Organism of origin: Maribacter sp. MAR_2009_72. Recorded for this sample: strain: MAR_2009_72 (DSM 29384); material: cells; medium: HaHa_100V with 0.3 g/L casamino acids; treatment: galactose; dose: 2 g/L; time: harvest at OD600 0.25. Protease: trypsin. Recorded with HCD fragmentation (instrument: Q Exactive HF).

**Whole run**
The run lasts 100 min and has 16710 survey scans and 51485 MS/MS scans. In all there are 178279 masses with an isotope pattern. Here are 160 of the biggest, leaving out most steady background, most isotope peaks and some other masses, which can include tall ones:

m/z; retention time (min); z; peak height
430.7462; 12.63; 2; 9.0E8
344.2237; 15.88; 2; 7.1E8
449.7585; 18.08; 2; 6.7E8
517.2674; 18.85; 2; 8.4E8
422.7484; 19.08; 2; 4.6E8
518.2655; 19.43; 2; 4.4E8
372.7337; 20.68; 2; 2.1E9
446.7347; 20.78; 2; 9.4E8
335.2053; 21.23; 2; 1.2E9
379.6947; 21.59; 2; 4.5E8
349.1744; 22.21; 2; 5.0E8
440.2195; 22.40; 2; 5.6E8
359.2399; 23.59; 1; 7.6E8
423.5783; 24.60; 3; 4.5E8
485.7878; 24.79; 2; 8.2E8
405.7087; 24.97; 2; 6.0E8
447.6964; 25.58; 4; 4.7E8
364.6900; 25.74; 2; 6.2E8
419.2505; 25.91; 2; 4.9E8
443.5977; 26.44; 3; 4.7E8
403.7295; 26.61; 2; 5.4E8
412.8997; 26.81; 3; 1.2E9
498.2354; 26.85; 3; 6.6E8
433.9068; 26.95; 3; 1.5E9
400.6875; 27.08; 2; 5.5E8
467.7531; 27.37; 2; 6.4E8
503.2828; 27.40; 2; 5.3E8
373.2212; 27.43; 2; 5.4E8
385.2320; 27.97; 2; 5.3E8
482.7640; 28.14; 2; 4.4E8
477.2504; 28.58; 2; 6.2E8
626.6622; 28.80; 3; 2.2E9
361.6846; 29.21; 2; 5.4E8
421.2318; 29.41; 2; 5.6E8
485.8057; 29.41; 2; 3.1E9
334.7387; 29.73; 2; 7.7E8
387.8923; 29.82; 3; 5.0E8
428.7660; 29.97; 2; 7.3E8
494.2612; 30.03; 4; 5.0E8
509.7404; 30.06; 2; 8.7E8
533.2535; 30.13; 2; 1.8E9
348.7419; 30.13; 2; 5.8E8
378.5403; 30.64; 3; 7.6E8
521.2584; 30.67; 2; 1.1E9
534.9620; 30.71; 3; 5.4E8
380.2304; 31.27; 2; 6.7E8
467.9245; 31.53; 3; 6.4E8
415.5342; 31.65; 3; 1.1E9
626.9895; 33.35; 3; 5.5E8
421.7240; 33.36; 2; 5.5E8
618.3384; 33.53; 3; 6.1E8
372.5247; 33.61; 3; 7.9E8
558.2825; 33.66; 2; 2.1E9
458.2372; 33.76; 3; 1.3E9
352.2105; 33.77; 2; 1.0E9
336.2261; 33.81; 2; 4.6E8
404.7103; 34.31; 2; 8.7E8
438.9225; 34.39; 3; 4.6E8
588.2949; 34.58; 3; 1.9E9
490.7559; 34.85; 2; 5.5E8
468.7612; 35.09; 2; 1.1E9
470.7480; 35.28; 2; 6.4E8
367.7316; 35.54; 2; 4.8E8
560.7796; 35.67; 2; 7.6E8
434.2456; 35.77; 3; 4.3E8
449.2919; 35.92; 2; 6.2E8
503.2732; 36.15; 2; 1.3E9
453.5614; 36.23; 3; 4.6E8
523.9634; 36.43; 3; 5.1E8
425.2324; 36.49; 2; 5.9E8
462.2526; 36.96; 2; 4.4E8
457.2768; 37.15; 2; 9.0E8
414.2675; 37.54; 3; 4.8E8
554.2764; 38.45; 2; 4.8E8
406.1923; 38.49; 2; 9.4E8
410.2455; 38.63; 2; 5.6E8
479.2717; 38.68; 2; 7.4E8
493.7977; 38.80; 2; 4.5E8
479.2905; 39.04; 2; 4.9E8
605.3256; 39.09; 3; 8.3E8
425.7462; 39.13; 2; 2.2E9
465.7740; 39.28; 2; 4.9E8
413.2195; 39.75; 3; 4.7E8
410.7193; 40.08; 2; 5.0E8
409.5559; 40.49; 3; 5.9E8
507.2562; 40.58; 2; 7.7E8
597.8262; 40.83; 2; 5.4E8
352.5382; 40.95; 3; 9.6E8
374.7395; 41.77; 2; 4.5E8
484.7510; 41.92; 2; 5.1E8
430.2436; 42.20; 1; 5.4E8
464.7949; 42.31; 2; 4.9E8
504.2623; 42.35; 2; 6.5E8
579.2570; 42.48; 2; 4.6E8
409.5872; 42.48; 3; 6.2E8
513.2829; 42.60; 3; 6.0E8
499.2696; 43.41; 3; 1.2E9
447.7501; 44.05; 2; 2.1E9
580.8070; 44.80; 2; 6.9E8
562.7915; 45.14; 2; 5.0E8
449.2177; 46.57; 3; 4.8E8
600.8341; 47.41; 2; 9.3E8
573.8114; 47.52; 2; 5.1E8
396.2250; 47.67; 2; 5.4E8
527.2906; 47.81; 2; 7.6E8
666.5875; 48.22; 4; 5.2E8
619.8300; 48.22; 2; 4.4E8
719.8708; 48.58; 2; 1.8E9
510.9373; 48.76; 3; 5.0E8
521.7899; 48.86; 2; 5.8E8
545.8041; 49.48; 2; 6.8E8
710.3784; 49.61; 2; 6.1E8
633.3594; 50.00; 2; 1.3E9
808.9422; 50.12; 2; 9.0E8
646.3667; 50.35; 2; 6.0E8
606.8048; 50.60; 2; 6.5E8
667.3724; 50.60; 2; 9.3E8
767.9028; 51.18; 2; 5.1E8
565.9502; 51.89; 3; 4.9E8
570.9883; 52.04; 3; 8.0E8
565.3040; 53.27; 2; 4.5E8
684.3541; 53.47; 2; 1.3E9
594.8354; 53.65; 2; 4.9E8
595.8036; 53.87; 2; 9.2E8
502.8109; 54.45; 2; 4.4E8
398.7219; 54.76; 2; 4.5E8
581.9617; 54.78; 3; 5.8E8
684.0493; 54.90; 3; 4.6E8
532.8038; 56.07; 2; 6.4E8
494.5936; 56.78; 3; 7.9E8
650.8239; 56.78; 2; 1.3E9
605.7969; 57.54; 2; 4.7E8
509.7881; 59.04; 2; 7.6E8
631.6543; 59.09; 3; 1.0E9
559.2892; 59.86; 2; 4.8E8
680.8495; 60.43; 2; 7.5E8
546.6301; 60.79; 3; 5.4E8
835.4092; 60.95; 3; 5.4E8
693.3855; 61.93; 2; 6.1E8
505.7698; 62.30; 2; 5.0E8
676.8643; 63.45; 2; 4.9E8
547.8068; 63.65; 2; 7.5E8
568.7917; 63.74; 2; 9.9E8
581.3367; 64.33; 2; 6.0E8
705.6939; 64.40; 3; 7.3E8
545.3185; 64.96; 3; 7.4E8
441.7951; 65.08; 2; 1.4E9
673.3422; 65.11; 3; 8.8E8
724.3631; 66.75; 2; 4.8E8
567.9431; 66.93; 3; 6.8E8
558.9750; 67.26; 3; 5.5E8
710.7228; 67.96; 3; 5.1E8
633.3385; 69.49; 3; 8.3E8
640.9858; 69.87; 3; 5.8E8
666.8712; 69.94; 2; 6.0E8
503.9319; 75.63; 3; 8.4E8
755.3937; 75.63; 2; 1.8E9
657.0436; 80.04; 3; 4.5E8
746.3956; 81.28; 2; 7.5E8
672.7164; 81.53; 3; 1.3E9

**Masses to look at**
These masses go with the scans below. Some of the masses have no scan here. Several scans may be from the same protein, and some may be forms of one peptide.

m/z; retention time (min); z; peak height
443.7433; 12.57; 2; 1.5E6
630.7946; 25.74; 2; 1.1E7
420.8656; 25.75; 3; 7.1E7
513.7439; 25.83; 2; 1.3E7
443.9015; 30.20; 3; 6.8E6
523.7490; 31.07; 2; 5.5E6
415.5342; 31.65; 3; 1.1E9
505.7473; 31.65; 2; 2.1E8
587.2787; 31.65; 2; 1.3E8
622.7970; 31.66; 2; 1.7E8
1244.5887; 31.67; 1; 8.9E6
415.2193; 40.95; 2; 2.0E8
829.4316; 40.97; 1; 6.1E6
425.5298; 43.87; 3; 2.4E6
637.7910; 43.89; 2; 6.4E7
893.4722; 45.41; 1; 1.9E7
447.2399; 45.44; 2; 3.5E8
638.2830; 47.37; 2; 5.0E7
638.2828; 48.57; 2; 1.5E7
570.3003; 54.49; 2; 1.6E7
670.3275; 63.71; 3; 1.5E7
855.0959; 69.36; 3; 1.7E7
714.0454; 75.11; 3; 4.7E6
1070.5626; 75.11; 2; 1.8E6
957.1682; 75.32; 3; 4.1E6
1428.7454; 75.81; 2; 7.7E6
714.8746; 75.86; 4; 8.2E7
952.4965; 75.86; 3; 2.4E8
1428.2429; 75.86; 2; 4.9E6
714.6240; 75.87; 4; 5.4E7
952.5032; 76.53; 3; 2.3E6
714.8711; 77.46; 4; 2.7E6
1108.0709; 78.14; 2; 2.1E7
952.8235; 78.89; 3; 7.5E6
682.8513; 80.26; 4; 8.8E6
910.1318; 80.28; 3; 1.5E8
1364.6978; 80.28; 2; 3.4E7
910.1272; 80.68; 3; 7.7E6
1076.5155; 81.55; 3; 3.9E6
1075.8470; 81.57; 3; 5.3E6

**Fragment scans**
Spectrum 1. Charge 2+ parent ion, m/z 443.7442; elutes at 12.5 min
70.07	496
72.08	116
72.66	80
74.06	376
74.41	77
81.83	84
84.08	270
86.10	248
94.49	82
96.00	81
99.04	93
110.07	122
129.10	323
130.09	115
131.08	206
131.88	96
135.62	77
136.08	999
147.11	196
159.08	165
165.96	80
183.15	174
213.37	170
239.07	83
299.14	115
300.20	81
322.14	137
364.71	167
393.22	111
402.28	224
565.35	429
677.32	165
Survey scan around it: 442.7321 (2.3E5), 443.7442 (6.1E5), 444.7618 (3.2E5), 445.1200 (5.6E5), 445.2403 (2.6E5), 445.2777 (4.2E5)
Ranked matches:
#1 TGYYVRK (confidence 99%)
Fragment assignments: 72.08 imm V; 74.06 a1; 84.08 imm K-NH3; 129.10 y1-H2O; 130.09 y1-NH3; 131.08 a2; 136.08 imm Y; 147.11 y1; 159.08 b2; 322.14 b3; 364.71 y5++; 393.22 y6++; 402.28 y3; 565.35 y4

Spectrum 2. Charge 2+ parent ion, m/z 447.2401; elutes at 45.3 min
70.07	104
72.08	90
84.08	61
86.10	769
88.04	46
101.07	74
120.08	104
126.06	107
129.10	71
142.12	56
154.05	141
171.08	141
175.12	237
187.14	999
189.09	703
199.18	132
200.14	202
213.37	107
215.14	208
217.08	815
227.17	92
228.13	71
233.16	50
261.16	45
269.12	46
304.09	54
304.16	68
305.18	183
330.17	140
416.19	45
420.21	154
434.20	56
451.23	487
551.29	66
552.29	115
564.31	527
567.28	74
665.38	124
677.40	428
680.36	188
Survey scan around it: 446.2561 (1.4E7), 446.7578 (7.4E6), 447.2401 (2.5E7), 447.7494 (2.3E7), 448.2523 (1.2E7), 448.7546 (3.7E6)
Ranked matches:
#1 SELLFER (confidence 99%)
Fragment assignments: 86.10 imm L/I; 120.08 imm F; 175.12 y1; 189.09 a2; 199.18 int(LL-CO); 217.08 b2; 227.17 int(LL); 233.16 int(LF-CO); 261.16 int(LF); 304.16 y2; 330.17 b3; 434.20 y3-NH3; 451.23 y3; 564.31 y4; 677.40 y5
Probable second peptide in the scan: TILFDTGK, 2+, precursor 447.75. Ions: 215.14 b2; 305.18 y3; 420.21 y4; 567.28 y5; 680.36 y6

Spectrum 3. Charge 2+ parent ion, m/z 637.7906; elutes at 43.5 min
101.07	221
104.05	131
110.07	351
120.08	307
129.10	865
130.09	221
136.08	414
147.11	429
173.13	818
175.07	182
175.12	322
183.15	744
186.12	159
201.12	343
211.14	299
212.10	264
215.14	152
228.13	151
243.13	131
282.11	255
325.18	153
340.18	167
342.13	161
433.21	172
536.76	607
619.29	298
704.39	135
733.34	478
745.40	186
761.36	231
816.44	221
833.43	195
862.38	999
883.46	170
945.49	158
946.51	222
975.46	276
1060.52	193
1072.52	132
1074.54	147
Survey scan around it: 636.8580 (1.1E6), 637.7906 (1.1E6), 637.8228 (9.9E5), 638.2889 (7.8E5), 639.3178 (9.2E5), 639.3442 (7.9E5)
Ranked matches:
#1 DSPIENWNGSR (confidence 99%)
Fragment assignments: 175.07 a2; 175.12 y1; 282.11 b3-H2O; 340.18 int(PIE); 433.21 y4; 536.76 y9++; 619.29 y5; 733.34 y6; 862.38 y7; 975.46 y8

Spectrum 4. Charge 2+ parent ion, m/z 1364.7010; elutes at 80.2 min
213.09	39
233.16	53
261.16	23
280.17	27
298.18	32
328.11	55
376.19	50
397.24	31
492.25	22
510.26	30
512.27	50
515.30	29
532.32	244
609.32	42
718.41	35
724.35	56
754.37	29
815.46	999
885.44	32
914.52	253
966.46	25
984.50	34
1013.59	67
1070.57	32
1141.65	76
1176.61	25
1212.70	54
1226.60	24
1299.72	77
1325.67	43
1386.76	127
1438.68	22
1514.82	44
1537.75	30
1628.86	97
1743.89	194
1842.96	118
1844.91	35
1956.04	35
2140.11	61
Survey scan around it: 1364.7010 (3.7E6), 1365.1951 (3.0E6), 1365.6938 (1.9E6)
Ranked matches:
#1 FIDPDPSLVDNQSSAQVVPWPFIR selected as M+1 (confidence 99%)
Fragment assignments: 213.09 int(DP); 233.16 a2; 261.16 b2; 280.17 int(PSL-H2O); 298.18 int(PSL); 328.11 int(DPD); 376.19 b3; 397.24 int(PSLV); 510.26 int(PDPSL); 512.27 int(PSLVD); 515.30 y4-NH3; 532.32 y4; 609.32 int(PDPSLV); 718.41 y5; 815.46 y6; 885.44 b8; 914.52 y7; 984.50 b9; 1013.59 y8; 1070.57 y19++; 1141.65 y9; 1176.61 y21++; 1212.70 y10; 1299.72 y11; 1386.76 y12; 1514.82 y13; 1628.86 y14; 1743.89 y15; 1842.96 y16; 1956.04 y17; 2140.11 y19

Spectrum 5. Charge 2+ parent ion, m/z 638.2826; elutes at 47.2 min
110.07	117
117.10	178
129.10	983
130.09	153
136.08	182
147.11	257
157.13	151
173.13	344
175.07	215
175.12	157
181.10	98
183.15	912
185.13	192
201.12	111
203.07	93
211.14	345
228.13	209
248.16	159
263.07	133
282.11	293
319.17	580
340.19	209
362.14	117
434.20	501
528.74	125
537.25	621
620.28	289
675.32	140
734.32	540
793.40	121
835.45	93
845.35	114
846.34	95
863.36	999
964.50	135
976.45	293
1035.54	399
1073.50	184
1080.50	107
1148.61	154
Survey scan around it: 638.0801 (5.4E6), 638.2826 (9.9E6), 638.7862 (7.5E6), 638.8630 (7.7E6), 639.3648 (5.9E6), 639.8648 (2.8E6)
Relative to scan 3, this peptide measures about 0.98 Da heavier. Shared peaks include that scan's y1. Shifted by that mass: scan 3's y4 to 434.20, y5 to 620.28, y6 to 734.32, y7 to 863.36, y8 to 976.45.
Ranked matches:
#1 DSPIENWN[Deamidated]GSR (confidence 99%)
Fragment assignments: 175.07 a2; 175.12 y1; 183.15 int(PI-CO); 203.07 b2; 211.14 int(PI); 282.11 b3-H2O; 319.17 y3; 340.19 int(PIE); 434.20 y4; 528.74 y9-NH3++; 537.25 y9++; 620.28 y5; 734.32 y6; 845.35 y7-H2O; 846.34 y7-NH3; 863.36 y7; 976.45 y8; 1073.50 y9

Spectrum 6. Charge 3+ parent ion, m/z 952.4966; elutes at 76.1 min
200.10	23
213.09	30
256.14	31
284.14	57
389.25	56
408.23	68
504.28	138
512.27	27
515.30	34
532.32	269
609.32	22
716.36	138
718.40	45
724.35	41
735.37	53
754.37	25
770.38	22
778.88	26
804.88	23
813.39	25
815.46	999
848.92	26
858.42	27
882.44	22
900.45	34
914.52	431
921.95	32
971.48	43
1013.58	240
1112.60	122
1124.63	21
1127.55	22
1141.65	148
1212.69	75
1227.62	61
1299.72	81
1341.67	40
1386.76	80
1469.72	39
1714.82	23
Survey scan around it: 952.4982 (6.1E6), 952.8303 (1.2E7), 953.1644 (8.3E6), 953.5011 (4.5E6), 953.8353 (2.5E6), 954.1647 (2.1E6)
Ranked matches:
#1 KFIDPDPSLVDNQSSAQVVPWPFIR (confidence 99%)
Fragment assignments: 200.10 int(AQ); 213.09 int(DP); 256.14 int(PW-CO); 284.14 int(PW); 389.25 b3; 408.23 y6++; 504.28 b4; 512.27 int(PSLVD); 515.30 y4-NH3; 532.32 y4; 609.32 int(PDPSLV); 716.36 b6; 718.40 y5; 735.37 b13++; 770.38 b14-NH3++; 778.88 b14++; 813.39 b15-H2O++; 815.46 y6; 848.92 b16-H2O++; 882.44 b8-H2O; 900.45 b8; 914.52 y7; 921.95 b17++; 971.48 b18++; 1112.60 b10; 1124.63 y9-NH3; 1141.65 y9; 1212.69 y10; 1227.62 b11; 1299.72 y11; 1341.67 b12; 1386.76 y12; 1469.72 b13; 1714.82 b16

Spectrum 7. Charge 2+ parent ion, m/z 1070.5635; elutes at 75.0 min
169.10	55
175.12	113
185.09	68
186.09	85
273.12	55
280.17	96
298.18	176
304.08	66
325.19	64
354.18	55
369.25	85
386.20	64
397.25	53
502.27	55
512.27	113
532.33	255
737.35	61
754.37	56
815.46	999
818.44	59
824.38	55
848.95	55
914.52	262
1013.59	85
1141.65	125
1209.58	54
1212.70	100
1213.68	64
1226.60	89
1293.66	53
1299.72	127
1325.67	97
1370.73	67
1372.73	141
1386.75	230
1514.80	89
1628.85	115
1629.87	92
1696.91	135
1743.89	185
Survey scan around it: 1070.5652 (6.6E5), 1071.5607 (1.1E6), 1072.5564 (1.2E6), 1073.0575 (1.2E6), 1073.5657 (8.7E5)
Against scan 6, the neutral mass is about 715.36 Da lighter. The peaks in common include that scan's y4, y6, y7, y9, y10, y11 and y12. Moved by the same mass: scan 6's b8 to 185.09 (b2 here), b10 to 397.25 (b4 here), b11 to 512.27 (b5 here), b13 to 754.37 (b7 here).
Ranked matches:
#1 PSLVDNQSSAQVVPWPFIR (confidence 99%)
Fragment assignments: 175.12 y1; 185.09 b2; 280.17 b3-H2O; 298.18 b3; 369.25 a4; 386.20 int(SAQV); 397.25 b4; 512.27 b5; 532.33 y4; 737.35 b7-NH3; 754.37 b7; 815.46 y6; 824.38 b8-NH3; 914.52 y7; 1013.59 y8; 1141.65 y9; 1209.58 b12-NH3; 1212.70 y10; 1226.60 b12; 1299.72 y11; 1325.67 b13; 1386.75 y12; 1514.80 y13; 1628.85 y14; 1743.89 y15

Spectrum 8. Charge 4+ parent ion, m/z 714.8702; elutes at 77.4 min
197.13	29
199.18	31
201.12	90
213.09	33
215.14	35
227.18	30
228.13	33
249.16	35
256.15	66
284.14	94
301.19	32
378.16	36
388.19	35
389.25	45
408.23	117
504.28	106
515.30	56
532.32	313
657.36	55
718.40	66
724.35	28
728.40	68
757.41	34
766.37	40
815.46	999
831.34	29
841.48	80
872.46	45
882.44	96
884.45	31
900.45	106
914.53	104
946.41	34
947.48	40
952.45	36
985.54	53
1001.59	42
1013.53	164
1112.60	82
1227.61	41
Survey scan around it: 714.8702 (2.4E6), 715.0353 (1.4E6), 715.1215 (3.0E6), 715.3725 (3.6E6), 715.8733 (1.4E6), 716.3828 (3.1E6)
Ranked matches:
#1 KFIDPDPSLVDNQSSAQVVPWPFIR selected as M+1 (confidence 30%)
#2 KFIDPDPSLVDN[Deamidated]QSSAQVVPWPFIR (confidence 25%)
#3 KFIDPDPSLVDNQSSAQ[Deamidated]VVPWPFIR (confidence 15%)
#4 KFIDPDPSLVDNQ[Deamidated]SSAQVVPWPFIR (confidence 15%)
Fragment assignments under the best match: 197.13 int(VP); 201.12 int(SL); 213.09 int(DP); 228.13 int(QV); 256.15 int(PW-CO); 284.14 int(PW); 389.25 b3; 408.23 y6++; 504.28 b4; 515.30 y4-NH3; 532.32 y4; 718.40 y5; 815.46 y6; 872.46 a8; 882.44 b8-H2O; 900.45 b8; 985.54 a9; 1013.53 b9; 1112.60 b10

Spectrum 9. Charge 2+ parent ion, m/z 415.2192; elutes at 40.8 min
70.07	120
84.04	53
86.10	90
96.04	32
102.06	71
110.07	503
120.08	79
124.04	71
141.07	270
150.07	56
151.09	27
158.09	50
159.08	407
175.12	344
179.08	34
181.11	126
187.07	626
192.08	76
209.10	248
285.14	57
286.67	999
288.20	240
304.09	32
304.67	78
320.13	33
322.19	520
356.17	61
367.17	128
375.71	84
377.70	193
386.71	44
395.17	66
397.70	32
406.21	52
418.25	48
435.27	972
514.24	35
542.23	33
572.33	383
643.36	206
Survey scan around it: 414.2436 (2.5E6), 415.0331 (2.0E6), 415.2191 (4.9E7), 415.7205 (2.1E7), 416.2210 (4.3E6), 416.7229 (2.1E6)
Ranked matches:
#1 GEAHFLR (confidence 99%)
Fragment assignments: 84.04 imm E-H2O; 86.10 imm L/I; 102.06 imm E; 110.07 imm H; 120.08 imm F; 158.09 y1-NH3; 159.08 a2; 175.12 y1; 181.11 int(AH-CO); 187.07 b2; 209.10 int(AH); 285.14 int(HF); 286.67 y4++; 288.20 y2; 322.19 y5++; 356.17 int(AHF); 367.17 a4; 377.70 y6-H2O++; 386.71 y6++; 395.17 b4; 406.21 p-H2O++; 418.25 y3-NH3; 435.27 y3; 514.24 a5; 542.23 b5; 572.33 y4; 643.36 y5

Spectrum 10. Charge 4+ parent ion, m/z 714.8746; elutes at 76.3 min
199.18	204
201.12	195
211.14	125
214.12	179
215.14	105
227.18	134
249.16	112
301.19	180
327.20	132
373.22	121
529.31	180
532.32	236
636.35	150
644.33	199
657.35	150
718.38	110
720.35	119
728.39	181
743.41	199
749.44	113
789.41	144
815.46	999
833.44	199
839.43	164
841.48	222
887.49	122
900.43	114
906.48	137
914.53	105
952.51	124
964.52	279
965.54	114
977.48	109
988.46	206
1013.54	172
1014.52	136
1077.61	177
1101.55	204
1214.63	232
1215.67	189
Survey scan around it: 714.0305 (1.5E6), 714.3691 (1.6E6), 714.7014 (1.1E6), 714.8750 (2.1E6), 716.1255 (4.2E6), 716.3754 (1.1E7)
Ranked matches:
#1 KFIDPDPSLVDNQSSAQVVPWPFIR selected as M+1 (confidence 55%)
Fragment assignments: 327.20 int(QVV); 532.32 y4; 815.46 y6; 900.43 b8; 914.53 y7; 1013.54 b9

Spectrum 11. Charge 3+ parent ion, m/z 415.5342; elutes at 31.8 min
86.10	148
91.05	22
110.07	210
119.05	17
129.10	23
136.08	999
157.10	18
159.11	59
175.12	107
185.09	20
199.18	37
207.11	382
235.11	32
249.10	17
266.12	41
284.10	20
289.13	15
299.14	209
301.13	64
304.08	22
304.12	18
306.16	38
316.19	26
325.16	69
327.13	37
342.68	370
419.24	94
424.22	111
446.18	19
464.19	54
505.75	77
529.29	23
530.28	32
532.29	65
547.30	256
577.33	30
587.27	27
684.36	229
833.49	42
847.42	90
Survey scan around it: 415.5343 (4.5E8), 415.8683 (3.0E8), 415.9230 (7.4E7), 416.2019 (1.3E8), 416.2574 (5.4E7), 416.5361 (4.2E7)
Ranked matches:
#1 AYYYHQLMR (confidence 99%)
Fragment assignments: 86.10 imm L/I; 110.07 imm H; 136.08 imm Y; 175.12 y1; 207.11 a2; 235.11 b2; 266.12 int(HQ); 289.13 y2-NH3; 299.14 int(YY-CO); 301.13 int(YH); 306.16 y2; 327.13 int(YY); 342.68 y5++; 419.24 y3; 424.22 y6++; 464.19 int(YYH); 505.75 y7++; 529.29 y4-H2O; 530.28 y4-NH3; 547.30 y4; 587.27 y8++; 684.36 y5; 847.42 y6

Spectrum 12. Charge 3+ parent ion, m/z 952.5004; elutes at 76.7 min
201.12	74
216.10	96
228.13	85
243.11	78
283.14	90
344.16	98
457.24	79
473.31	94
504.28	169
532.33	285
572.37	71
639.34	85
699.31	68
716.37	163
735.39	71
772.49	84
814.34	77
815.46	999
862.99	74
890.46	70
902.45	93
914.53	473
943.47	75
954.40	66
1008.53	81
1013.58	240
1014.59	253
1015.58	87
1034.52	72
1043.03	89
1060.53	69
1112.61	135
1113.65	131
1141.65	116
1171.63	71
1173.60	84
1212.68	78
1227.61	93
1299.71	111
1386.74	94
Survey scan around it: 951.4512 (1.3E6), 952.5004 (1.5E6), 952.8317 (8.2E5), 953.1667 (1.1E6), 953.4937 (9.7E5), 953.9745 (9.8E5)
Same precursor as scan 6. The peaks in common include that scan's b11, y4, y6, y7, y9, y10, y11 and y12.
Ranked matches:
#1 KFIDPDPSLVDNQSSAQVVPWPFIR (confidence 99%)
Fragment assignments: 201.12 int(SL); 216.10 int(QS); 228.13 int(QV); 243.11 int(NQ); 504.28 b4; 532.33 y4; 716.37 b6; 815.46 y6; 914.53 y7; 1013.58 y8; 1060.53 b20-H2O++; 1112.61 b10; 1141.65 y9; 1212.68 y10; 1227.61 b11; 1299.71 y11; 1386.74 y12

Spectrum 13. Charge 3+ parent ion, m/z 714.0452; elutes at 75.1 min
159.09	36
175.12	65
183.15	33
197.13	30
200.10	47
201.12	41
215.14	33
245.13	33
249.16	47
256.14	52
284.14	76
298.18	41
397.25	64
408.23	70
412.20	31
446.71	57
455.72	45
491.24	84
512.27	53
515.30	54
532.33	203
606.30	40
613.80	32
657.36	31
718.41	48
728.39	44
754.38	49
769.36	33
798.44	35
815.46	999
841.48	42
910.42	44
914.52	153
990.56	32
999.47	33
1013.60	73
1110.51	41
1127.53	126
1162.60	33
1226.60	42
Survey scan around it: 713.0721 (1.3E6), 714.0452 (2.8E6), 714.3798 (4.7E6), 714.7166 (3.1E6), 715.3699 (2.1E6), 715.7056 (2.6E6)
Same neutral mass as scan 7, in a different charge state and at about the same time. Shared peaks include that scan's b5, b7, b12, y1, y4, y6, y7 and y8.
Ranked matches:
#1 PSLVDNQSSAQVVPWPFIR (confidence 99%)
Fragment assignments: 159.09 imm W; 175.12 y1; 197.13 int(VP); 200.10 int(AQ); 201.12 int(SL); 245.13 int(PF); 256.14 int(PW-CO); 284.14 int(PW); 298.18 b3; 397.25 b4; 408.23 y6++; 512.27 b5; 515.30 y4-NH3; 532.33 y4; 718.41 y5; 754.38 b7; 798.44 y6-NH3; 815.46 y6; 910.42 b9-H2O; 914.52 y7; 999.47 b10; 1013.60 y8; 1110.51 b11-NH3; 1127.53 b11; 1226.60 b12

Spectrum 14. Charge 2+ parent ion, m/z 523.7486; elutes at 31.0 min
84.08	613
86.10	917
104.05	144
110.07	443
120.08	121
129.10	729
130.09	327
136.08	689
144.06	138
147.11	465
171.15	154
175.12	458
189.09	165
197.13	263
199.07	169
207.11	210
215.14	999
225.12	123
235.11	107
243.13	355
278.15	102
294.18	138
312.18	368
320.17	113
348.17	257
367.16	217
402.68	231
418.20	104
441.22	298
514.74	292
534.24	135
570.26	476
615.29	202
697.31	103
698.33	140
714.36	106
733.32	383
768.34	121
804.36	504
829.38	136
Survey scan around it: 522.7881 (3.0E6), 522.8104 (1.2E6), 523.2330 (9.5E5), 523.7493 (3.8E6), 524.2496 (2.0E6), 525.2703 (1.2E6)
Ranked matches:
#1 ELAYEEHR (confidence 99%)
Fragment assignments: 86.10 imm L/I; 110.07 imm H; 136.08 imm Y; 175.12 y1; 207.11 int(AY-CO); 215.14 a2; 225.12 b2-H2O; 235.11 int(AY); 243.13 b2; 312.18 y2; 367.16 y5++; 402.68 y6++; 441.22 y3; 514.74 p-H2O++; 570.26 y4; 733.32 y5; 804.36 y6

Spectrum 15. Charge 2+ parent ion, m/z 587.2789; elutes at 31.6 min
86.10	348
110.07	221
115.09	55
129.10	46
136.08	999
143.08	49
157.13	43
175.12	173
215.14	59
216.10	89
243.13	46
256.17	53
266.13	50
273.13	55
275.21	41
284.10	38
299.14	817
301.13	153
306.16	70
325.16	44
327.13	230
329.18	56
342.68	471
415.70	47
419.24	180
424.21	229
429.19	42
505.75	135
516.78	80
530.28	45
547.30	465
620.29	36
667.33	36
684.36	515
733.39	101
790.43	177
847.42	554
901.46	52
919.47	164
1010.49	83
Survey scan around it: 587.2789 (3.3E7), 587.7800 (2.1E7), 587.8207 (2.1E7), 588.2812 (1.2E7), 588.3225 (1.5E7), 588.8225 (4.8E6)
Relative to scan 11, the neutral mass is about 71.04 Da lighter. The two peak together, so the shorter may have broken off the longer in the ion source. The peaks in common include that scan's y2, y3, y4, y5, y5++, y6, y6++ and y7++.
Ranked matches:
#1 YYYHQLMR (confidence 99%)
Fragment assignments: 86.10 imm L/I; 110.07 imm H; 136.08 imm Y; 175.12 y1; 266.13 int(HQ); 273.13 int(YH-CO); 299.14 a2; 301.13 int(YH); 306.16 y2; 327.13 b2; 342.68 y5++; 415.70 y6-NH3++; 419.24 y3; 424.21 y6++; 429.19 int(YHQ); 505.75 y7++; 530.28 y4-NH3; 547.30 y4; 667.33 y5-NH3; 684.36 y5; 847.42 y6; 1010.49 y7

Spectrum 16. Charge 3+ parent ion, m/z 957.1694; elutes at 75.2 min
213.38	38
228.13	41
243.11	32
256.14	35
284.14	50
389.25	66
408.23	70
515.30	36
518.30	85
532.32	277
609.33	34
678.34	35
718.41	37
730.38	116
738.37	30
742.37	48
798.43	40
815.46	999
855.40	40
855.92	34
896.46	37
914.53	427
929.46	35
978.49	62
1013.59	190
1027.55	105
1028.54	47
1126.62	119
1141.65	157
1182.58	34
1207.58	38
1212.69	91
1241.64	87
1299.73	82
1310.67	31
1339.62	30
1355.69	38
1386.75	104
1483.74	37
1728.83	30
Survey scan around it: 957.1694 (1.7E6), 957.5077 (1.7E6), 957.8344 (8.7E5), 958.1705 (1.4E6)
Ranked matches: not identified

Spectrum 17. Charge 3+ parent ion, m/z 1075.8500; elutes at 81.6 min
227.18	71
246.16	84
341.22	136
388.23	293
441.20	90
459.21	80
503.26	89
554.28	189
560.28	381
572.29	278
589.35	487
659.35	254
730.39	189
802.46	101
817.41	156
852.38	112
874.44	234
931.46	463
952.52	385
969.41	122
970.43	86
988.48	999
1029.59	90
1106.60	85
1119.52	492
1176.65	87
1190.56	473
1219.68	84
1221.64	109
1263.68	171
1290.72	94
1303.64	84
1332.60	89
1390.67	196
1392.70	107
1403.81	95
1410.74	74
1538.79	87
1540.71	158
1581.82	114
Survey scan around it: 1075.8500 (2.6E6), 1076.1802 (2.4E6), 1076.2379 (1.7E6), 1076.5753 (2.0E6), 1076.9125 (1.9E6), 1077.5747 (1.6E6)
Ranked matches:
#1 LDLTEPASAEEATETYISIAMGGGSAVGDAAAR selected as M+1 (confidence 90%)
Fragment assignments: 246.16 y2; 388.23 y4; 459.21 int(DLTE); 503.26 y5; 554.28 b5-H2O; 560.28 y6; 572.29 b5; 659.35 y7; 730.39 y8; 817.41 y9; 874.44 y10; 931.46 y11; 988.48 y12; 1119.52 y13; 1190.56 y14; 1303.64 y15; 1390.67 y16; 1540.71 b15-H2O

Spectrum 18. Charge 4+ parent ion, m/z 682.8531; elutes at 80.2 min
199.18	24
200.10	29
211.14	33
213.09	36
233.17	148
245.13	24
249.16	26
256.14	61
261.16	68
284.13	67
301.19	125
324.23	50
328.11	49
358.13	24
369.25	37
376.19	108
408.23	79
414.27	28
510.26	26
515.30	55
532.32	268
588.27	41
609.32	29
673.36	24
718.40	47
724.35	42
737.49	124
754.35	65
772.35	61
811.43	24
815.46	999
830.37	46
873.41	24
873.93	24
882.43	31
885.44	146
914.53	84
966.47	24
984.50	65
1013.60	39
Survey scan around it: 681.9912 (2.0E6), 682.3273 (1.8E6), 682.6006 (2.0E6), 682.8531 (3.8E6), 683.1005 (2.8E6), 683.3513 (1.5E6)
Ranked matches:
#1 FIDPDPSLVDNQSSAQVVPWPFIR selected as M+1 (confidence 85%)
Fragment assignments: 200.10 int(AQ); 213.09 int(DP); 233.17 a2; 245.13 int(PF); 261.16 b2; 328.11 int(DPD); 358.13 int(DNQ); 376.19 b3; 408.23 y6++; 510.26 int(PDPSL); 515.30 y4-NH3; 532.32 y4; 588.27 b5; 609.32 int(PDPSLV); 718.40 y5; 754.35 b7-H2O; 772.35 b7; 815.46 y6; 885.44 b8; 914.53 y7; 984.50 b9; 1013.60 y8

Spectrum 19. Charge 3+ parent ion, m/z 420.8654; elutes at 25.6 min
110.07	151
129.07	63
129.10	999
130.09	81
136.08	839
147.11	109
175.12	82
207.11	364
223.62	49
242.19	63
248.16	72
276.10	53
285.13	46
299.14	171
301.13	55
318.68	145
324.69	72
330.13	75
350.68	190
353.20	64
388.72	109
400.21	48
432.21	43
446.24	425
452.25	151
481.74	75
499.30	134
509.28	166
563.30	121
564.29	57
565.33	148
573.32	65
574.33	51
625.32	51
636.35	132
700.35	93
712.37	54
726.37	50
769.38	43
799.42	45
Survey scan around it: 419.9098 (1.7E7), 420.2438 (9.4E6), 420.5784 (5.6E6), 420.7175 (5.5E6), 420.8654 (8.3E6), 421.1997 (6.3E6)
Compared with scan 11, this peptide measures about 15.99 Da heavier. Shared peaks include scan 11's y1. Moved by the same mass, divided by the ion's charge: scan 11's y4 to 563.30, y5 to 700.35, y5++ to 350.68, y6++ to 432.21.
Ranked matches:
#1 AYYYHQLM[Oxidation]R (confidence 99%)
Fragment assignments: 110.07 imm H; 136.08 imm Y; 175.12 y1; 207.11 a2; 318.68 y5-CH4SO++; 350.68 y5++; 400.21 y6-CH4SO++; 432.21 y6++; 499.30 y4-CH4SO; 563.30 y4; 636.35 y5-CH4SO; 700.35 y5; 799.42 y6-CH4SO

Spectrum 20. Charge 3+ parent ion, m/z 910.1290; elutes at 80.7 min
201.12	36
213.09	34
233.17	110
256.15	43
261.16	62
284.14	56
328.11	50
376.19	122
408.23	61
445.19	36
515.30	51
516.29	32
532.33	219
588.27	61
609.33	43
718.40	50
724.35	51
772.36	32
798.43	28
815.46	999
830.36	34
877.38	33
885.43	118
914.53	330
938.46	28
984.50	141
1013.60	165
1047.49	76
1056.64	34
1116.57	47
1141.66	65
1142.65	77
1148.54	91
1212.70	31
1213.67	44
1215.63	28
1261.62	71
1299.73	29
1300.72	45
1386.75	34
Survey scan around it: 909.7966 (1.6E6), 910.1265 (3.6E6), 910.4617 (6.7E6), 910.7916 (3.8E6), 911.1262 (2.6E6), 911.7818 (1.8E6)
Ranked matches:
#1 FIDPDPSLVDNQSSAQVVPWPFIR selected as M+1 (confidence 70%)
#2 FIDPDPSLVDN[Deamidated]QSSAQVVPWPFIR (confidence 20%)
#3 FIDPDPSLVDNQ[Deamidated]SSAQVVPWPFIR (confidence 5%)
The 1 Da shift has two readings: isotope or deamidation.
Fragment assignments under the best match: 201.12 int(SL); 213.09 int(DP); 233.17 a2; 256.15 int(PW-CO); 261.16 b2; 284.14 int(PW); 328.11 int(DPD); 376.19 b3; 408.23 y6++; 515.30 y4-NH3; 532.33 y4; 588.27 b5; 609.33 int(PDPSLV); 718.40 y5; 798.43 y6-NH3; 815.46 y6; 885.43 b8; 914.53 y7; 984.50 b9; 1013.60 y8; 1141.66 y9; 1212.70 y10; 1299.73 y11; 1386.75 y12

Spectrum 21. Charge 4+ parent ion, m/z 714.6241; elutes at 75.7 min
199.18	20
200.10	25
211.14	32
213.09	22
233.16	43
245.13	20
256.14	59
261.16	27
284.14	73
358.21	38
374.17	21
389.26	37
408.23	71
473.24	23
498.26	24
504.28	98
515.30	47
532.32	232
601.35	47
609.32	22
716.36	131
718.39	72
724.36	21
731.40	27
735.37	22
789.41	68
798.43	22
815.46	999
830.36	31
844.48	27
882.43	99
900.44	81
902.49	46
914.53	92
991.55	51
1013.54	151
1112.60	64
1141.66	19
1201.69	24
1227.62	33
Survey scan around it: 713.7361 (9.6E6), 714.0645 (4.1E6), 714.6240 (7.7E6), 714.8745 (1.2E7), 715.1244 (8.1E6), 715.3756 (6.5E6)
Same neutral mass as scan 6, at another charge and at about the same time. Recurring here: scan 6's b10, b11, b13++, y4, y6, y6++, y7 and y9.
Ranked matches:
#1 KFIDPDPSLVDNQSSAQVVPWPFIR (confidence 99%)
Fragment assignments: 200.10 int(AQ); 213.09 int(DP); 233.16 int(FI-CO); 245.13 int(PF); 256.14 int(PW-CO); 261.16 int(FI); 284.14 int(PW); 358.21 int(PFI); 374.17 int(QSSA); 389.26 b3; 408.23 y6++; 473.24 int(FIDP); 498.26 b9-H2O++; 504.28 b4; 515.30 y4-NH3; 532.32 y4; 716.36 b6; 735.37 b13++; 798.43 y6-NH3; 815.46 y6; 882.43 b8-H2O; 900.44 b8; 914.53 y7; 1013.54 b9; 1112.60 b10; 1141.66 y9; 1227.62 b11

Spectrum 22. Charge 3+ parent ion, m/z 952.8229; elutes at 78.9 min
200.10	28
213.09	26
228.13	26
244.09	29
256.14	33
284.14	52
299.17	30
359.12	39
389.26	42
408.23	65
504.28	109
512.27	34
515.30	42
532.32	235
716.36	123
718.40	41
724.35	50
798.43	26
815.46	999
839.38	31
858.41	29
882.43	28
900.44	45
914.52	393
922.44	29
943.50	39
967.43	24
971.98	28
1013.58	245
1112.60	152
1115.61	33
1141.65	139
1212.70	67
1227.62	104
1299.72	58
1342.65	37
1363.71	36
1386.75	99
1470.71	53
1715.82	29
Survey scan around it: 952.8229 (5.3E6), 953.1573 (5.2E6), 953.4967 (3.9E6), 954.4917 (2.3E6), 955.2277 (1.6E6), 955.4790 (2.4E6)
Relative to scan 12, the neutral mass is about 0.97 Da heavier. Shared peaks include scan 12's b11, y4, y6, y7, y9, y10, y11 and y12.
Ranked matches:
#1 KFIDPDPSLVDN[Deamidated]QSSAQVVPWPFIR (confidence 95%)
#2 KFIDPDPSLVDNQ[Deamidated]SSAQVVPWPFIR (confidence 5%)
The site of the modification is ambiguous.
Fragment assignments under the best match: 200.10 int(AQ); 213.09 int(DP); 228.13 int(QV); 244.09 int(N[Deamidated]Q); 256.14 int(PW-CO); 284.14 int(PW); 299.17 int(AQV); 359.12 int(DN[Deamidated]Q); 389.26 b3; 408.23 y6++; 504.28 b4; 512.27 int(PSLVD); 515.30 y4-NH3; 532.32 y4; 716.36 b6; 718.40 y5; 798.43 y6-NH3; 815.46 y6; 858.41 b16++; 882.43 b8-H2O; 900.44 b8; 914.52 y7; 922.44 b17++; 971.98 b18++; 1112.60 b10; 1141.65 y9; 1212.70 y10; 1227.62 b11; 1299.72 y11; 1342.65 b12; 1386.75 y12; 1470.71 b13; 1715.82 b16

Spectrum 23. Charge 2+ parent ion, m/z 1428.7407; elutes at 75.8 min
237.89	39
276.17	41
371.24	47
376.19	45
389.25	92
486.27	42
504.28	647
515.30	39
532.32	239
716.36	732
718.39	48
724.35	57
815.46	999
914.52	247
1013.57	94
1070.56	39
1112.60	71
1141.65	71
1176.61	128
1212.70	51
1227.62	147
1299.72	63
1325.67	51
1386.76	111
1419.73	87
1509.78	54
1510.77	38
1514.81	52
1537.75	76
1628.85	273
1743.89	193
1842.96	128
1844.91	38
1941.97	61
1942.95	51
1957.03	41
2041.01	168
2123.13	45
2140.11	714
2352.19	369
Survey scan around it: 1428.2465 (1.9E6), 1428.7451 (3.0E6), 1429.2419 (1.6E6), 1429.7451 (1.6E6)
Ranked matches:
#1 KFIDPDPSLVDNQSSAQVVPWPFIR selected as M+1 (confidence 99%)
Fragment assignments: 276.17 b2; 371.24 b3-H2O; 376.19 int(FID); 389.25 b3; 486.27 b4-H2O; 504.28 b4; 515.30 y4-NH3; 532.32 y4; 716.36 b6; 815.46 y6; 914.52 y7; 1070.56 y19++; 1112.60 b10; 1141.65 y9; 1176.61 y21++; 1212.70 y10; 1227.62 b11; 1299.72 y11; 1386.76 y12; 1419.73 p-NH3++; 1514.81 y13; 1628.85 y14; 1743.89 y15; 1842.96 y16; 1941.97 b18; 2041.01 b19; 2140.11 y19; 2352.19 y21

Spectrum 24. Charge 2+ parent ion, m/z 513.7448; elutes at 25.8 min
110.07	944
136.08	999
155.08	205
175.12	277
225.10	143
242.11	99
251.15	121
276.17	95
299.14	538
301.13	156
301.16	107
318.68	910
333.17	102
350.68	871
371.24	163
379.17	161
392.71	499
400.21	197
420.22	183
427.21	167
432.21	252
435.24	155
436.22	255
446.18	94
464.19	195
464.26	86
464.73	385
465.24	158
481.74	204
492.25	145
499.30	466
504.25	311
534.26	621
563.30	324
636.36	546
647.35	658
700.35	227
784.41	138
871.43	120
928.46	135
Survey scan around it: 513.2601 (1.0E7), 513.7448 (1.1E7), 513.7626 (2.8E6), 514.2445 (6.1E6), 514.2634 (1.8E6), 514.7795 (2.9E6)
Against scan 19, this peptide measures about 234.10 Da lighter. Shared peaks include that scan's y1, y4, y5, y5++ and y6++.
Ranked matches:
#1 YYHQLM[Oxidation]R (confidence 99%)
Fragment assignments: 110.07 imm H; 136.08 imm Y; 175.12 y1; 299.14 a2; 318.68 y5-CH4SO++; 350.68 y5++; 371.24 y3-CH4SO; 400.21 y6-CH4SO++; 432.21 y6++; 435.24 y3; 446.18 b3-H2O; 464.19 b3; 481.74 p-CH4SO++; 499.30 y4-CH4SO; 563.30 y4; 636.36 y5-CH4SO; 700.35 y5

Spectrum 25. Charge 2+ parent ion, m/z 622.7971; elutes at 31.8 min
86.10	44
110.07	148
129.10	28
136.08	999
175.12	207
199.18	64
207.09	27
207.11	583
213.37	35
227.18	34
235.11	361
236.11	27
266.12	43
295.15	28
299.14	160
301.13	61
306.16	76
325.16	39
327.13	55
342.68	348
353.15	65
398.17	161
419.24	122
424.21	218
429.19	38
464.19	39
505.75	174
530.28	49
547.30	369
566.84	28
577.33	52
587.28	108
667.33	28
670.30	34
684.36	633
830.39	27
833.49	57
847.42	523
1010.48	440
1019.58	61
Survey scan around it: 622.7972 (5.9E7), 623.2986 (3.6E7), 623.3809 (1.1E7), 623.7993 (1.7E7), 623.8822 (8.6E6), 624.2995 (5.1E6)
The same neutral mass as scan 11, at another charge and at about the same time. Shared peaks include that scan's y3, y4, y5, y5++, y6, y6++, y7++ and y8++.
Ranked matches:
#1 AYYYHQLMR (confidence 99%)
Fragment assignments: 86.10 imm L/I; 110.07 imm H; 136.08 imm Y; 175.12 y1; 207.11 a2; 235.11 b2; 236.11 b2 isotope; 266.12 int(HQ); 299.14 int(YY-CO); 301.13 int(YH); 306.16 y2; 327.13 int(YY); 342.68 y5++; 398.17 b3; 419.24 y3; 424.21 y6++; 429.19 int(YHQ); 464.19 int(YYH); 505.75 y7++; 547.30 y4; 587.28 y8++; 667.33 y5-NH3; 684.36 y5; 830.39 y6-NH3; 847.42 y6; 1010.48 y7

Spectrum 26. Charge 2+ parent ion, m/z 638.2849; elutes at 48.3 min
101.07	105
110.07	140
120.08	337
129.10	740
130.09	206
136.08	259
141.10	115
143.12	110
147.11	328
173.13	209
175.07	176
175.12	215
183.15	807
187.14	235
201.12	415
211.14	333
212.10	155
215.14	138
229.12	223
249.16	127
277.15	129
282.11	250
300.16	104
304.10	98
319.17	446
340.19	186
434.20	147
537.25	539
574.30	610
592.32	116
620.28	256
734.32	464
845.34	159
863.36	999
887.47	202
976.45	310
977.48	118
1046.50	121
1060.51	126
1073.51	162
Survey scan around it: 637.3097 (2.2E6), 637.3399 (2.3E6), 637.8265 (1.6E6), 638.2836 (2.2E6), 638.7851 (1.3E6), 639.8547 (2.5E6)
Same precursor as scan 5. The peaks in common include scan 5's y3, y4, y5, y6, y7, y8, y9 and y9++.
Ranked matches:
#1 DSPIENWN[Deamidated]GSR (confidence 99%)
Fragment assignments: 175.07 a2; 175.12 y1; 282.11 b3-H2O; 319.17 y3; 340.19 int(PIE); 434.20 y4; 537.25 y9++; 620.28 y5; 734.32 y6; 863.36 y7; 976.45 y8; 1073.51 y9

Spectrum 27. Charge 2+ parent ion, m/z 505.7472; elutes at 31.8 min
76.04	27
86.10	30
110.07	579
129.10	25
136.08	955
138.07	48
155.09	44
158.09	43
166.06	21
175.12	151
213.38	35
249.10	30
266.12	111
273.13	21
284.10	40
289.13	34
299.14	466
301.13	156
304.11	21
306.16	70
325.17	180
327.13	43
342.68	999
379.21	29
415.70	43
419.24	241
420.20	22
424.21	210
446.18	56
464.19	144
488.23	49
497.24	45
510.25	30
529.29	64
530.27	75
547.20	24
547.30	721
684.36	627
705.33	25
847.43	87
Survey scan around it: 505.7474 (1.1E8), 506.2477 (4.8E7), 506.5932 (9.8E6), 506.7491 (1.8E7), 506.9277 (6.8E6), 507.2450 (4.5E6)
Against scan 24, this peptide measures about 16.00 Da lighter. The peaks in common include scan 24's b3 and y1. Moved by the same mass, divided by the ion's charge: scan 24's y3 to 419.24, y4 to 547.30, y5 to 684.36, y5++ to 342.68, y6++ to 424.21.
Ranked matches:
#1 YYHQLMR (confidence 99%)
Fragment assignments: 86.10 imm L/I; 110.07 imm H; 136.08 imm Y; 158.09 y1-NH3; 175.12 y1; 266.12 int(HQ); 273.13 int(YH-CO); 289.13 y2-NH3; 299.14 a2; 301.13 int(YH); 306.16 y2; 327.13 b2; 342.68 y5++; 379.21 int(HQL); 415.70 y6-NH3++; 419.24 y3; 424.21 y6++; 446.18 b3-H2O; 464.19 b3; 497.24 p-NH3++; 510.25 int(HQLM); 529.29 y4-H2O; 530.27 y4-NH3; 547.30 y4; 684.36 y5; 705.33 b5; 847.43 y6

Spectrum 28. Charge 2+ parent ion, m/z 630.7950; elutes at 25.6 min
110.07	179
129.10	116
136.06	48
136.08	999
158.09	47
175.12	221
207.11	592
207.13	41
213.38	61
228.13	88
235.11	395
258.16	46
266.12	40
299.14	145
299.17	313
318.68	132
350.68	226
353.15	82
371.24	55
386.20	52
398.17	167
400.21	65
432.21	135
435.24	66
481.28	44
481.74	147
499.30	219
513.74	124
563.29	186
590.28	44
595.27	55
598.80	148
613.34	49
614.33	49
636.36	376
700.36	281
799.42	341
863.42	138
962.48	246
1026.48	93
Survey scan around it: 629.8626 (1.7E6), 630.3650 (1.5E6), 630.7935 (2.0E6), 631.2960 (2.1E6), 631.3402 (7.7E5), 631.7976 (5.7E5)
Same neutral mass as scan 19, in a different charge state and at about the same time. Shared peaks include scan 19's y1, y5, y5++ and y6++.
Ranked matches:
#1 AYYYHQLM[Oxidation]R (confidence 99%)
Fragment assignments: 110.07 imm H; 136.08 imm Y; 158.09 y1-NH3; 175.12 y1; 207.11 a2; 235.11 b2; 258.16 y2-CH4SO; 266.12 int(HQ); 318.68 y5-CH4SO++; 350.68 y5++; 371.24 y3-CH4SO; 398.17 b3; 400.21 y6-CH4SO++; 432.21 y6++; 435.24 y3; 481.74 y7-CH4SO++; 499.30 y4-CH4SO; 513.74 y7++; 595.27 y8++; 598.80 p-CH4SO++; 636.36 y5-CH4SO; 700.36 y5; 799.42 y6-CH4SO; 863.42 y6; 962.48 y7-CH4SO; 1026.48 y7

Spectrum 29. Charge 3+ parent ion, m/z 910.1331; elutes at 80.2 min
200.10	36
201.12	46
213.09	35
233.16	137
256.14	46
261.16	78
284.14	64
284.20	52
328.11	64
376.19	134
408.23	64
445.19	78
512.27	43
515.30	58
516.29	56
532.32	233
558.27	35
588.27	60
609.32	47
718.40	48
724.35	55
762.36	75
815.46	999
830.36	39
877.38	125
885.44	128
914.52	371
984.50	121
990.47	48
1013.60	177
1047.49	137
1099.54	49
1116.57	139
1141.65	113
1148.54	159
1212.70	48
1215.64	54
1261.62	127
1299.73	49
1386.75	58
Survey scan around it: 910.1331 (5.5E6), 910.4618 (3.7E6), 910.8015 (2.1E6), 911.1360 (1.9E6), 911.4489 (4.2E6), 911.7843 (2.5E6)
Ranked matches:
#1 FIDPDPSLVDNQSSAQVVPWPFIR selected as M+1 (confidence 95%)
Fragment assignments: 200.10 int(AQ); 201.12 int(SL); 213.09 int(DP); 233.16 a2; 256.14 int(PW-CO); 261.16 b2; 284.14 int(PW); 328.11 int(DPD); 376.19 b3; 408.23 y6++; 512.27 int(PSLVD); 515.30 y4-NH3; 532.32 y4; 588.27 b5; 609.32 int(PDPSLV); 718.40 y5; 815.46 y6; 885.44 b8; 914.52 y7; 984.50 b9; 1013.60 y8; 1099.54 b10; 1141.65 y9; 1212.70 y10; 1299.73 y11; 1386.75 y12

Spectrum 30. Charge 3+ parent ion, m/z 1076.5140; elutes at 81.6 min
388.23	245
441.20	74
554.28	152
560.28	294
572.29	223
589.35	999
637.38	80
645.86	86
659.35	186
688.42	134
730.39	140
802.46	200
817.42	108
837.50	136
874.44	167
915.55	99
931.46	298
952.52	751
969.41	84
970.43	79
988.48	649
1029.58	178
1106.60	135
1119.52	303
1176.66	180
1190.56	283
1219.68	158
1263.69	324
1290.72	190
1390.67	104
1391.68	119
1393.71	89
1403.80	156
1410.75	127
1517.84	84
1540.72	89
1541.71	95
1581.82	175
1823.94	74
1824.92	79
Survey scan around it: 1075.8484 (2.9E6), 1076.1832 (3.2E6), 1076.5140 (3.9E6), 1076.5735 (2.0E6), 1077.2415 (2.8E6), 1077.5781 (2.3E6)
Ranked matches:
#1 LDLTEPASAEEATETYISIAMGGGSAVGDAAAR selected as M+3 (confidence 90%)
Fragment assignments: 388.23 y4; 554.28 b5-H2O; 560.28 y6; 572.29 b5; 659.35 y7; 730.39 y8; 817.42 y9; 874.44 y10; 931.46 y11; 988.48 y12; 1119.52 y13; 1190.56 y14; 1390.67 y16; 1391.68 y16 isotope

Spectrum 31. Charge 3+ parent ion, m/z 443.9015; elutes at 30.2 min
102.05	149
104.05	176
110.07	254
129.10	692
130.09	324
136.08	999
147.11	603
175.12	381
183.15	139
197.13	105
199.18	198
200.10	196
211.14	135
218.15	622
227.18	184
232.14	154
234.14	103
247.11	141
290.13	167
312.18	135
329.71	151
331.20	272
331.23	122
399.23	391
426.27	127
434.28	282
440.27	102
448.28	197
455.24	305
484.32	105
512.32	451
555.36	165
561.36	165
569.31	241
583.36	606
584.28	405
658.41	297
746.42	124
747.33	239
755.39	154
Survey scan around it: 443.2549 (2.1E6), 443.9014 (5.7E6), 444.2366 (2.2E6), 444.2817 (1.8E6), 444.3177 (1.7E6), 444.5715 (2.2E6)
Ranked matches:
#1 RVE[Methyl]LAYEE[Methyl]HR (confidence 80%)
#2 R[Methyl]VELAYEE[Methyl]HR (confidence 5%)
The site of the modification is ambiguous.
Fragment assignments under the best match: 102.05 imm E; 110.07 imm H; 136.08 imm Y; 175.12 y1; 312.18 y2; 399.23 b3; 455.24 y3; 484.32 a4; 512.32 b4; 555.36 a5; 583.36 b5; 584.28 y4; 746.42 b6

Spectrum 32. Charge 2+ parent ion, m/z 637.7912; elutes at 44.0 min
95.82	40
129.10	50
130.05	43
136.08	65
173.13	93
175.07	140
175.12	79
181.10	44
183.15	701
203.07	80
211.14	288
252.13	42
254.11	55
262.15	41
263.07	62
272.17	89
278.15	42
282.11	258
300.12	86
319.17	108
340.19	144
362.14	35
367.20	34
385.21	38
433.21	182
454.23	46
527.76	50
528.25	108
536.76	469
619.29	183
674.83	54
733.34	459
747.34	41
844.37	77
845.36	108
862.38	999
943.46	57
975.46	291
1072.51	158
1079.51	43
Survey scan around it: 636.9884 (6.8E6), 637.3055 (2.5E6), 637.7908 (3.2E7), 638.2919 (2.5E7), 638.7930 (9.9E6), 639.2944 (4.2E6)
Same precursor as scan 3. The peaks in common include that scan's y1, y4, y5, y6, y7, y8 and y9++.
Ranked matches:
#1 DSPIENWNGSR (confidence 99%)
Fragment assignments: 175.07 a2; 175.12 y1; 183.15 int(PI-CO); 203.07 b2; 211.14 int(PI); 262.15 y2; 282.11 b3-H2O; 300.12 b3; 319.17 y3; 340.19 int(PIE); 433.21 y4; 454.23 int(PIEN); 527.76 y9-H2O++; 528.25 y9-NH3++; 536.76 y9++; 619.29 y5; 733.34 y6; 844.37 y7-H2O; 845.36 y7-NH3; 862.38 y7; 975.46 y8; 1072.51 y9

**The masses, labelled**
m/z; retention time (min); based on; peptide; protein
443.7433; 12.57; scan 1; TGYYVRK; Starch-binding associating with outer membrane (A0ABY0UVZ4)
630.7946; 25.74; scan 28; AYYYHQLM[Oxidation]R; Starch-binding associating with outer membrane (A0ABY0UVZ4)
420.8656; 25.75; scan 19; AYYYHQLM[Oxidation]R; Starch-binding associating with outer membrane (A0ABY0UVZ4)
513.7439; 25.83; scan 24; YYHQLM[Oxidation]R; Starch-binding associating with outer membrane (A0ABY0UVZ4)
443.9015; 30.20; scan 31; RVE[Methyl]LAYEE[Methyl]HR (site uncertain); Starch-binding associating with outer membrane (A0ABY0UVZ4)
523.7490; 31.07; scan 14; ELAYEEHR; Starch-binding associating with outer membrane (A0ABY0UVZ4)
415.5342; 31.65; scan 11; AYYYHQLMR; Starch-binding associating with outer membrane (A0ABY0UVZ4)
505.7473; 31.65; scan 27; YYHQLMR; Starch-binding associating with outer membrane (A0ABY0UVZ4)
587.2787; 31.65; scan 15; YYYHQLMR; Starch-binding associating with outer membrane (A0ABY0UVZ4)
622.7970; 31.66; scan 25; AYYYHQLMR; Starch-binding associating with outer membrane (A0ABY0UVZ4)
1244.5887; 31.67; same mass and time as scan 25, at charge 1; AYYYHQLMR; Starch-binding associating with outer membrane (A0ABY0UVZ4)
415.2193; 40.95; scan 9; GEAHFLR; Starch-binding associating with outer membrane (A0ABY0UVZ4)
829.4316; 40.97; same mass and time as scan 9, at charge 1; GEAHFLR; Starch-binding associating with outer membrane (A0ABY0UVZ4)
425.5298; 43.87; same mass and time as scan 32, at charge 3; DSPIENWNGSR; Starch-binding associating with outer membrane (A0ABY0UVZ4)
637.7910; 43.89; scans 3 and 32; DSPIENWNGSR; Starch-binding associating with outer membrane (A0ABY0UVZ4)
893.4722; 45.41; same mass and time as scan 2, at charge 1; SELLFER; Starch-binding associating with outer membrane (A0ABY0UVZ4)
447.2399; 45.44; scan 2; SELLFER; Starch-binding associating with outer membrane (A0ABY0UVZ4)
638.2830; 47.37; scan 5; DSPIENWN[Deamidated]GSR; Starch-binding associating with outer membrane (A0ABY0UVZ4)
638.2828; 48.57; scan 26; DSPIENWN[Deamidated]GSR; Starch-binding associating with outer membrane (A0ABY0UVZ4)
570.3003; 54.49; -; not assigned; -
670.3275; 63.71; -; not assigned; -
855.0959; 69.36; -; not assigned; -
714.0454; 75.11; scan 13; PSLVDNQSSAQVVPWPFIR; Starch-binding associating with outer membrane (A0ABY0UVZ4)
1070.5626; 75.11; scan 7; PSLVDNQSSAQVVPWPFIR; Starch-binding associating with outer membrane (A0ABY0UVZ4)
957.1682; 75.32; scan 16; not assigned; -
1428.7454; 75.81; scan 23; KFIDPDPSLVDNQSSAQVVPWPFIR selected as M+1; Starch-binding associating with outer membrane (A0ABY0UVZ4)
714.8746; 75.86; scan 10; KFIDPDPSLVDNQSSAQVVPWPFIR selected as M+1 (uncertain); Starch-binding associating with outer membrane (A0ABY0UVZ4), if the peptide is right
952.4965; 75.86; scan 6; KFIDPDPSLVDNQSSAQVVPWPFIR; Starch-binding associating with outer membrane (A0ABY0UVZ4)
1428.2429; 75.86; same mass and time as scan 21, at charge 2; KFIDPDPSLVDNQSSAQVVPWPFIR; Starch-binding associating with outer membrane (A0ABY0UVZ4)
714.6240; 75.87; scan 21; KFIDPDPSLVDNQSSAQVVPWPFIR; Starch-binding associating with outer membrane (A0ABY0UVZ4)
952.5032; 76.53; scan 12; KFIDPDPSLVDNQSSAQVVPWPFIR; Starch-binding associating with outer membrane (A0ABY0UVZ4)
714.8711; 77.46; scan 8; KFIDPDPSLVDNQSSAQVVPWPFIR selected as M+1 (modification uncertain); Starch-binding associating with outer membrane (A0ABY0UVZ4)
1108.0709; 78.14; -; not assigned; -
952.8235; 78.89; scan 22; KFIDPDPSLVDN[Deamidated]QSSAQVVPWPFIR (site uncertain); Starch-binding associating with outer membrane (A0ABY0UVZ4)
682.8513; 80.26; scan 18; FIDPDPSLVDNQSSAQVVPWPFIR selected as M+1; Starch-binding associating with outer membrane (A0ABY0UVZ4)
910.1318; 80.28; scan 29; FIDPDPSLVDNQSSAQVVPWPFIR selected as M+1; Starch-binding associating with outer membrane (A0ABY0UVZ4)
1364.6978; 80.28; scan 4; FIDPDPSLVDNQSSAQVVPWPFIR selected as M+1; Starch-binding associating with outer membrane (A0ABY0UVZ4)
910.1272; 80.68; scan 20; FIDPDPSLVDNQSSAQVVPWPFIR selected as M+1 (uncertain); Starch-binding associating with outer membrane (A0ABY0UVZ4)
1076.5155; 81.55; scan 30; LDLTEPASAEEATETYISIAMGGGSAVGDAAAR selected as M+3; Starch-binding associating with outer membrane (A0ABY0UVZ4)
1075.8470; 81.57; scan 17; LDLTEPASAEEATETYISIAMGGGSAVGDAAAR selected as M+1; Starch-binding associating with outer membrane (A0ABY0UVZ4)

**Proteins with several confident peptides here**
- Scans 1, 2, 3, 4, 5, 6, 7, 8, 9, 11, 12, 13, 14, 15, 17, 18, 19, 20, 21, 22, 23, 24, 25, 26, 27, 28, 29, 30, 31 and 32: 13 peptides of Starch-binding associating with outer membrane (SAMN05192545_3171, A0ABY0UVZ4, Maribacter dokdonensis). These scans cover residues 138-153, 278-317, 435-476 and 529-538 of its 625 residues. Scan 10 may belong here too.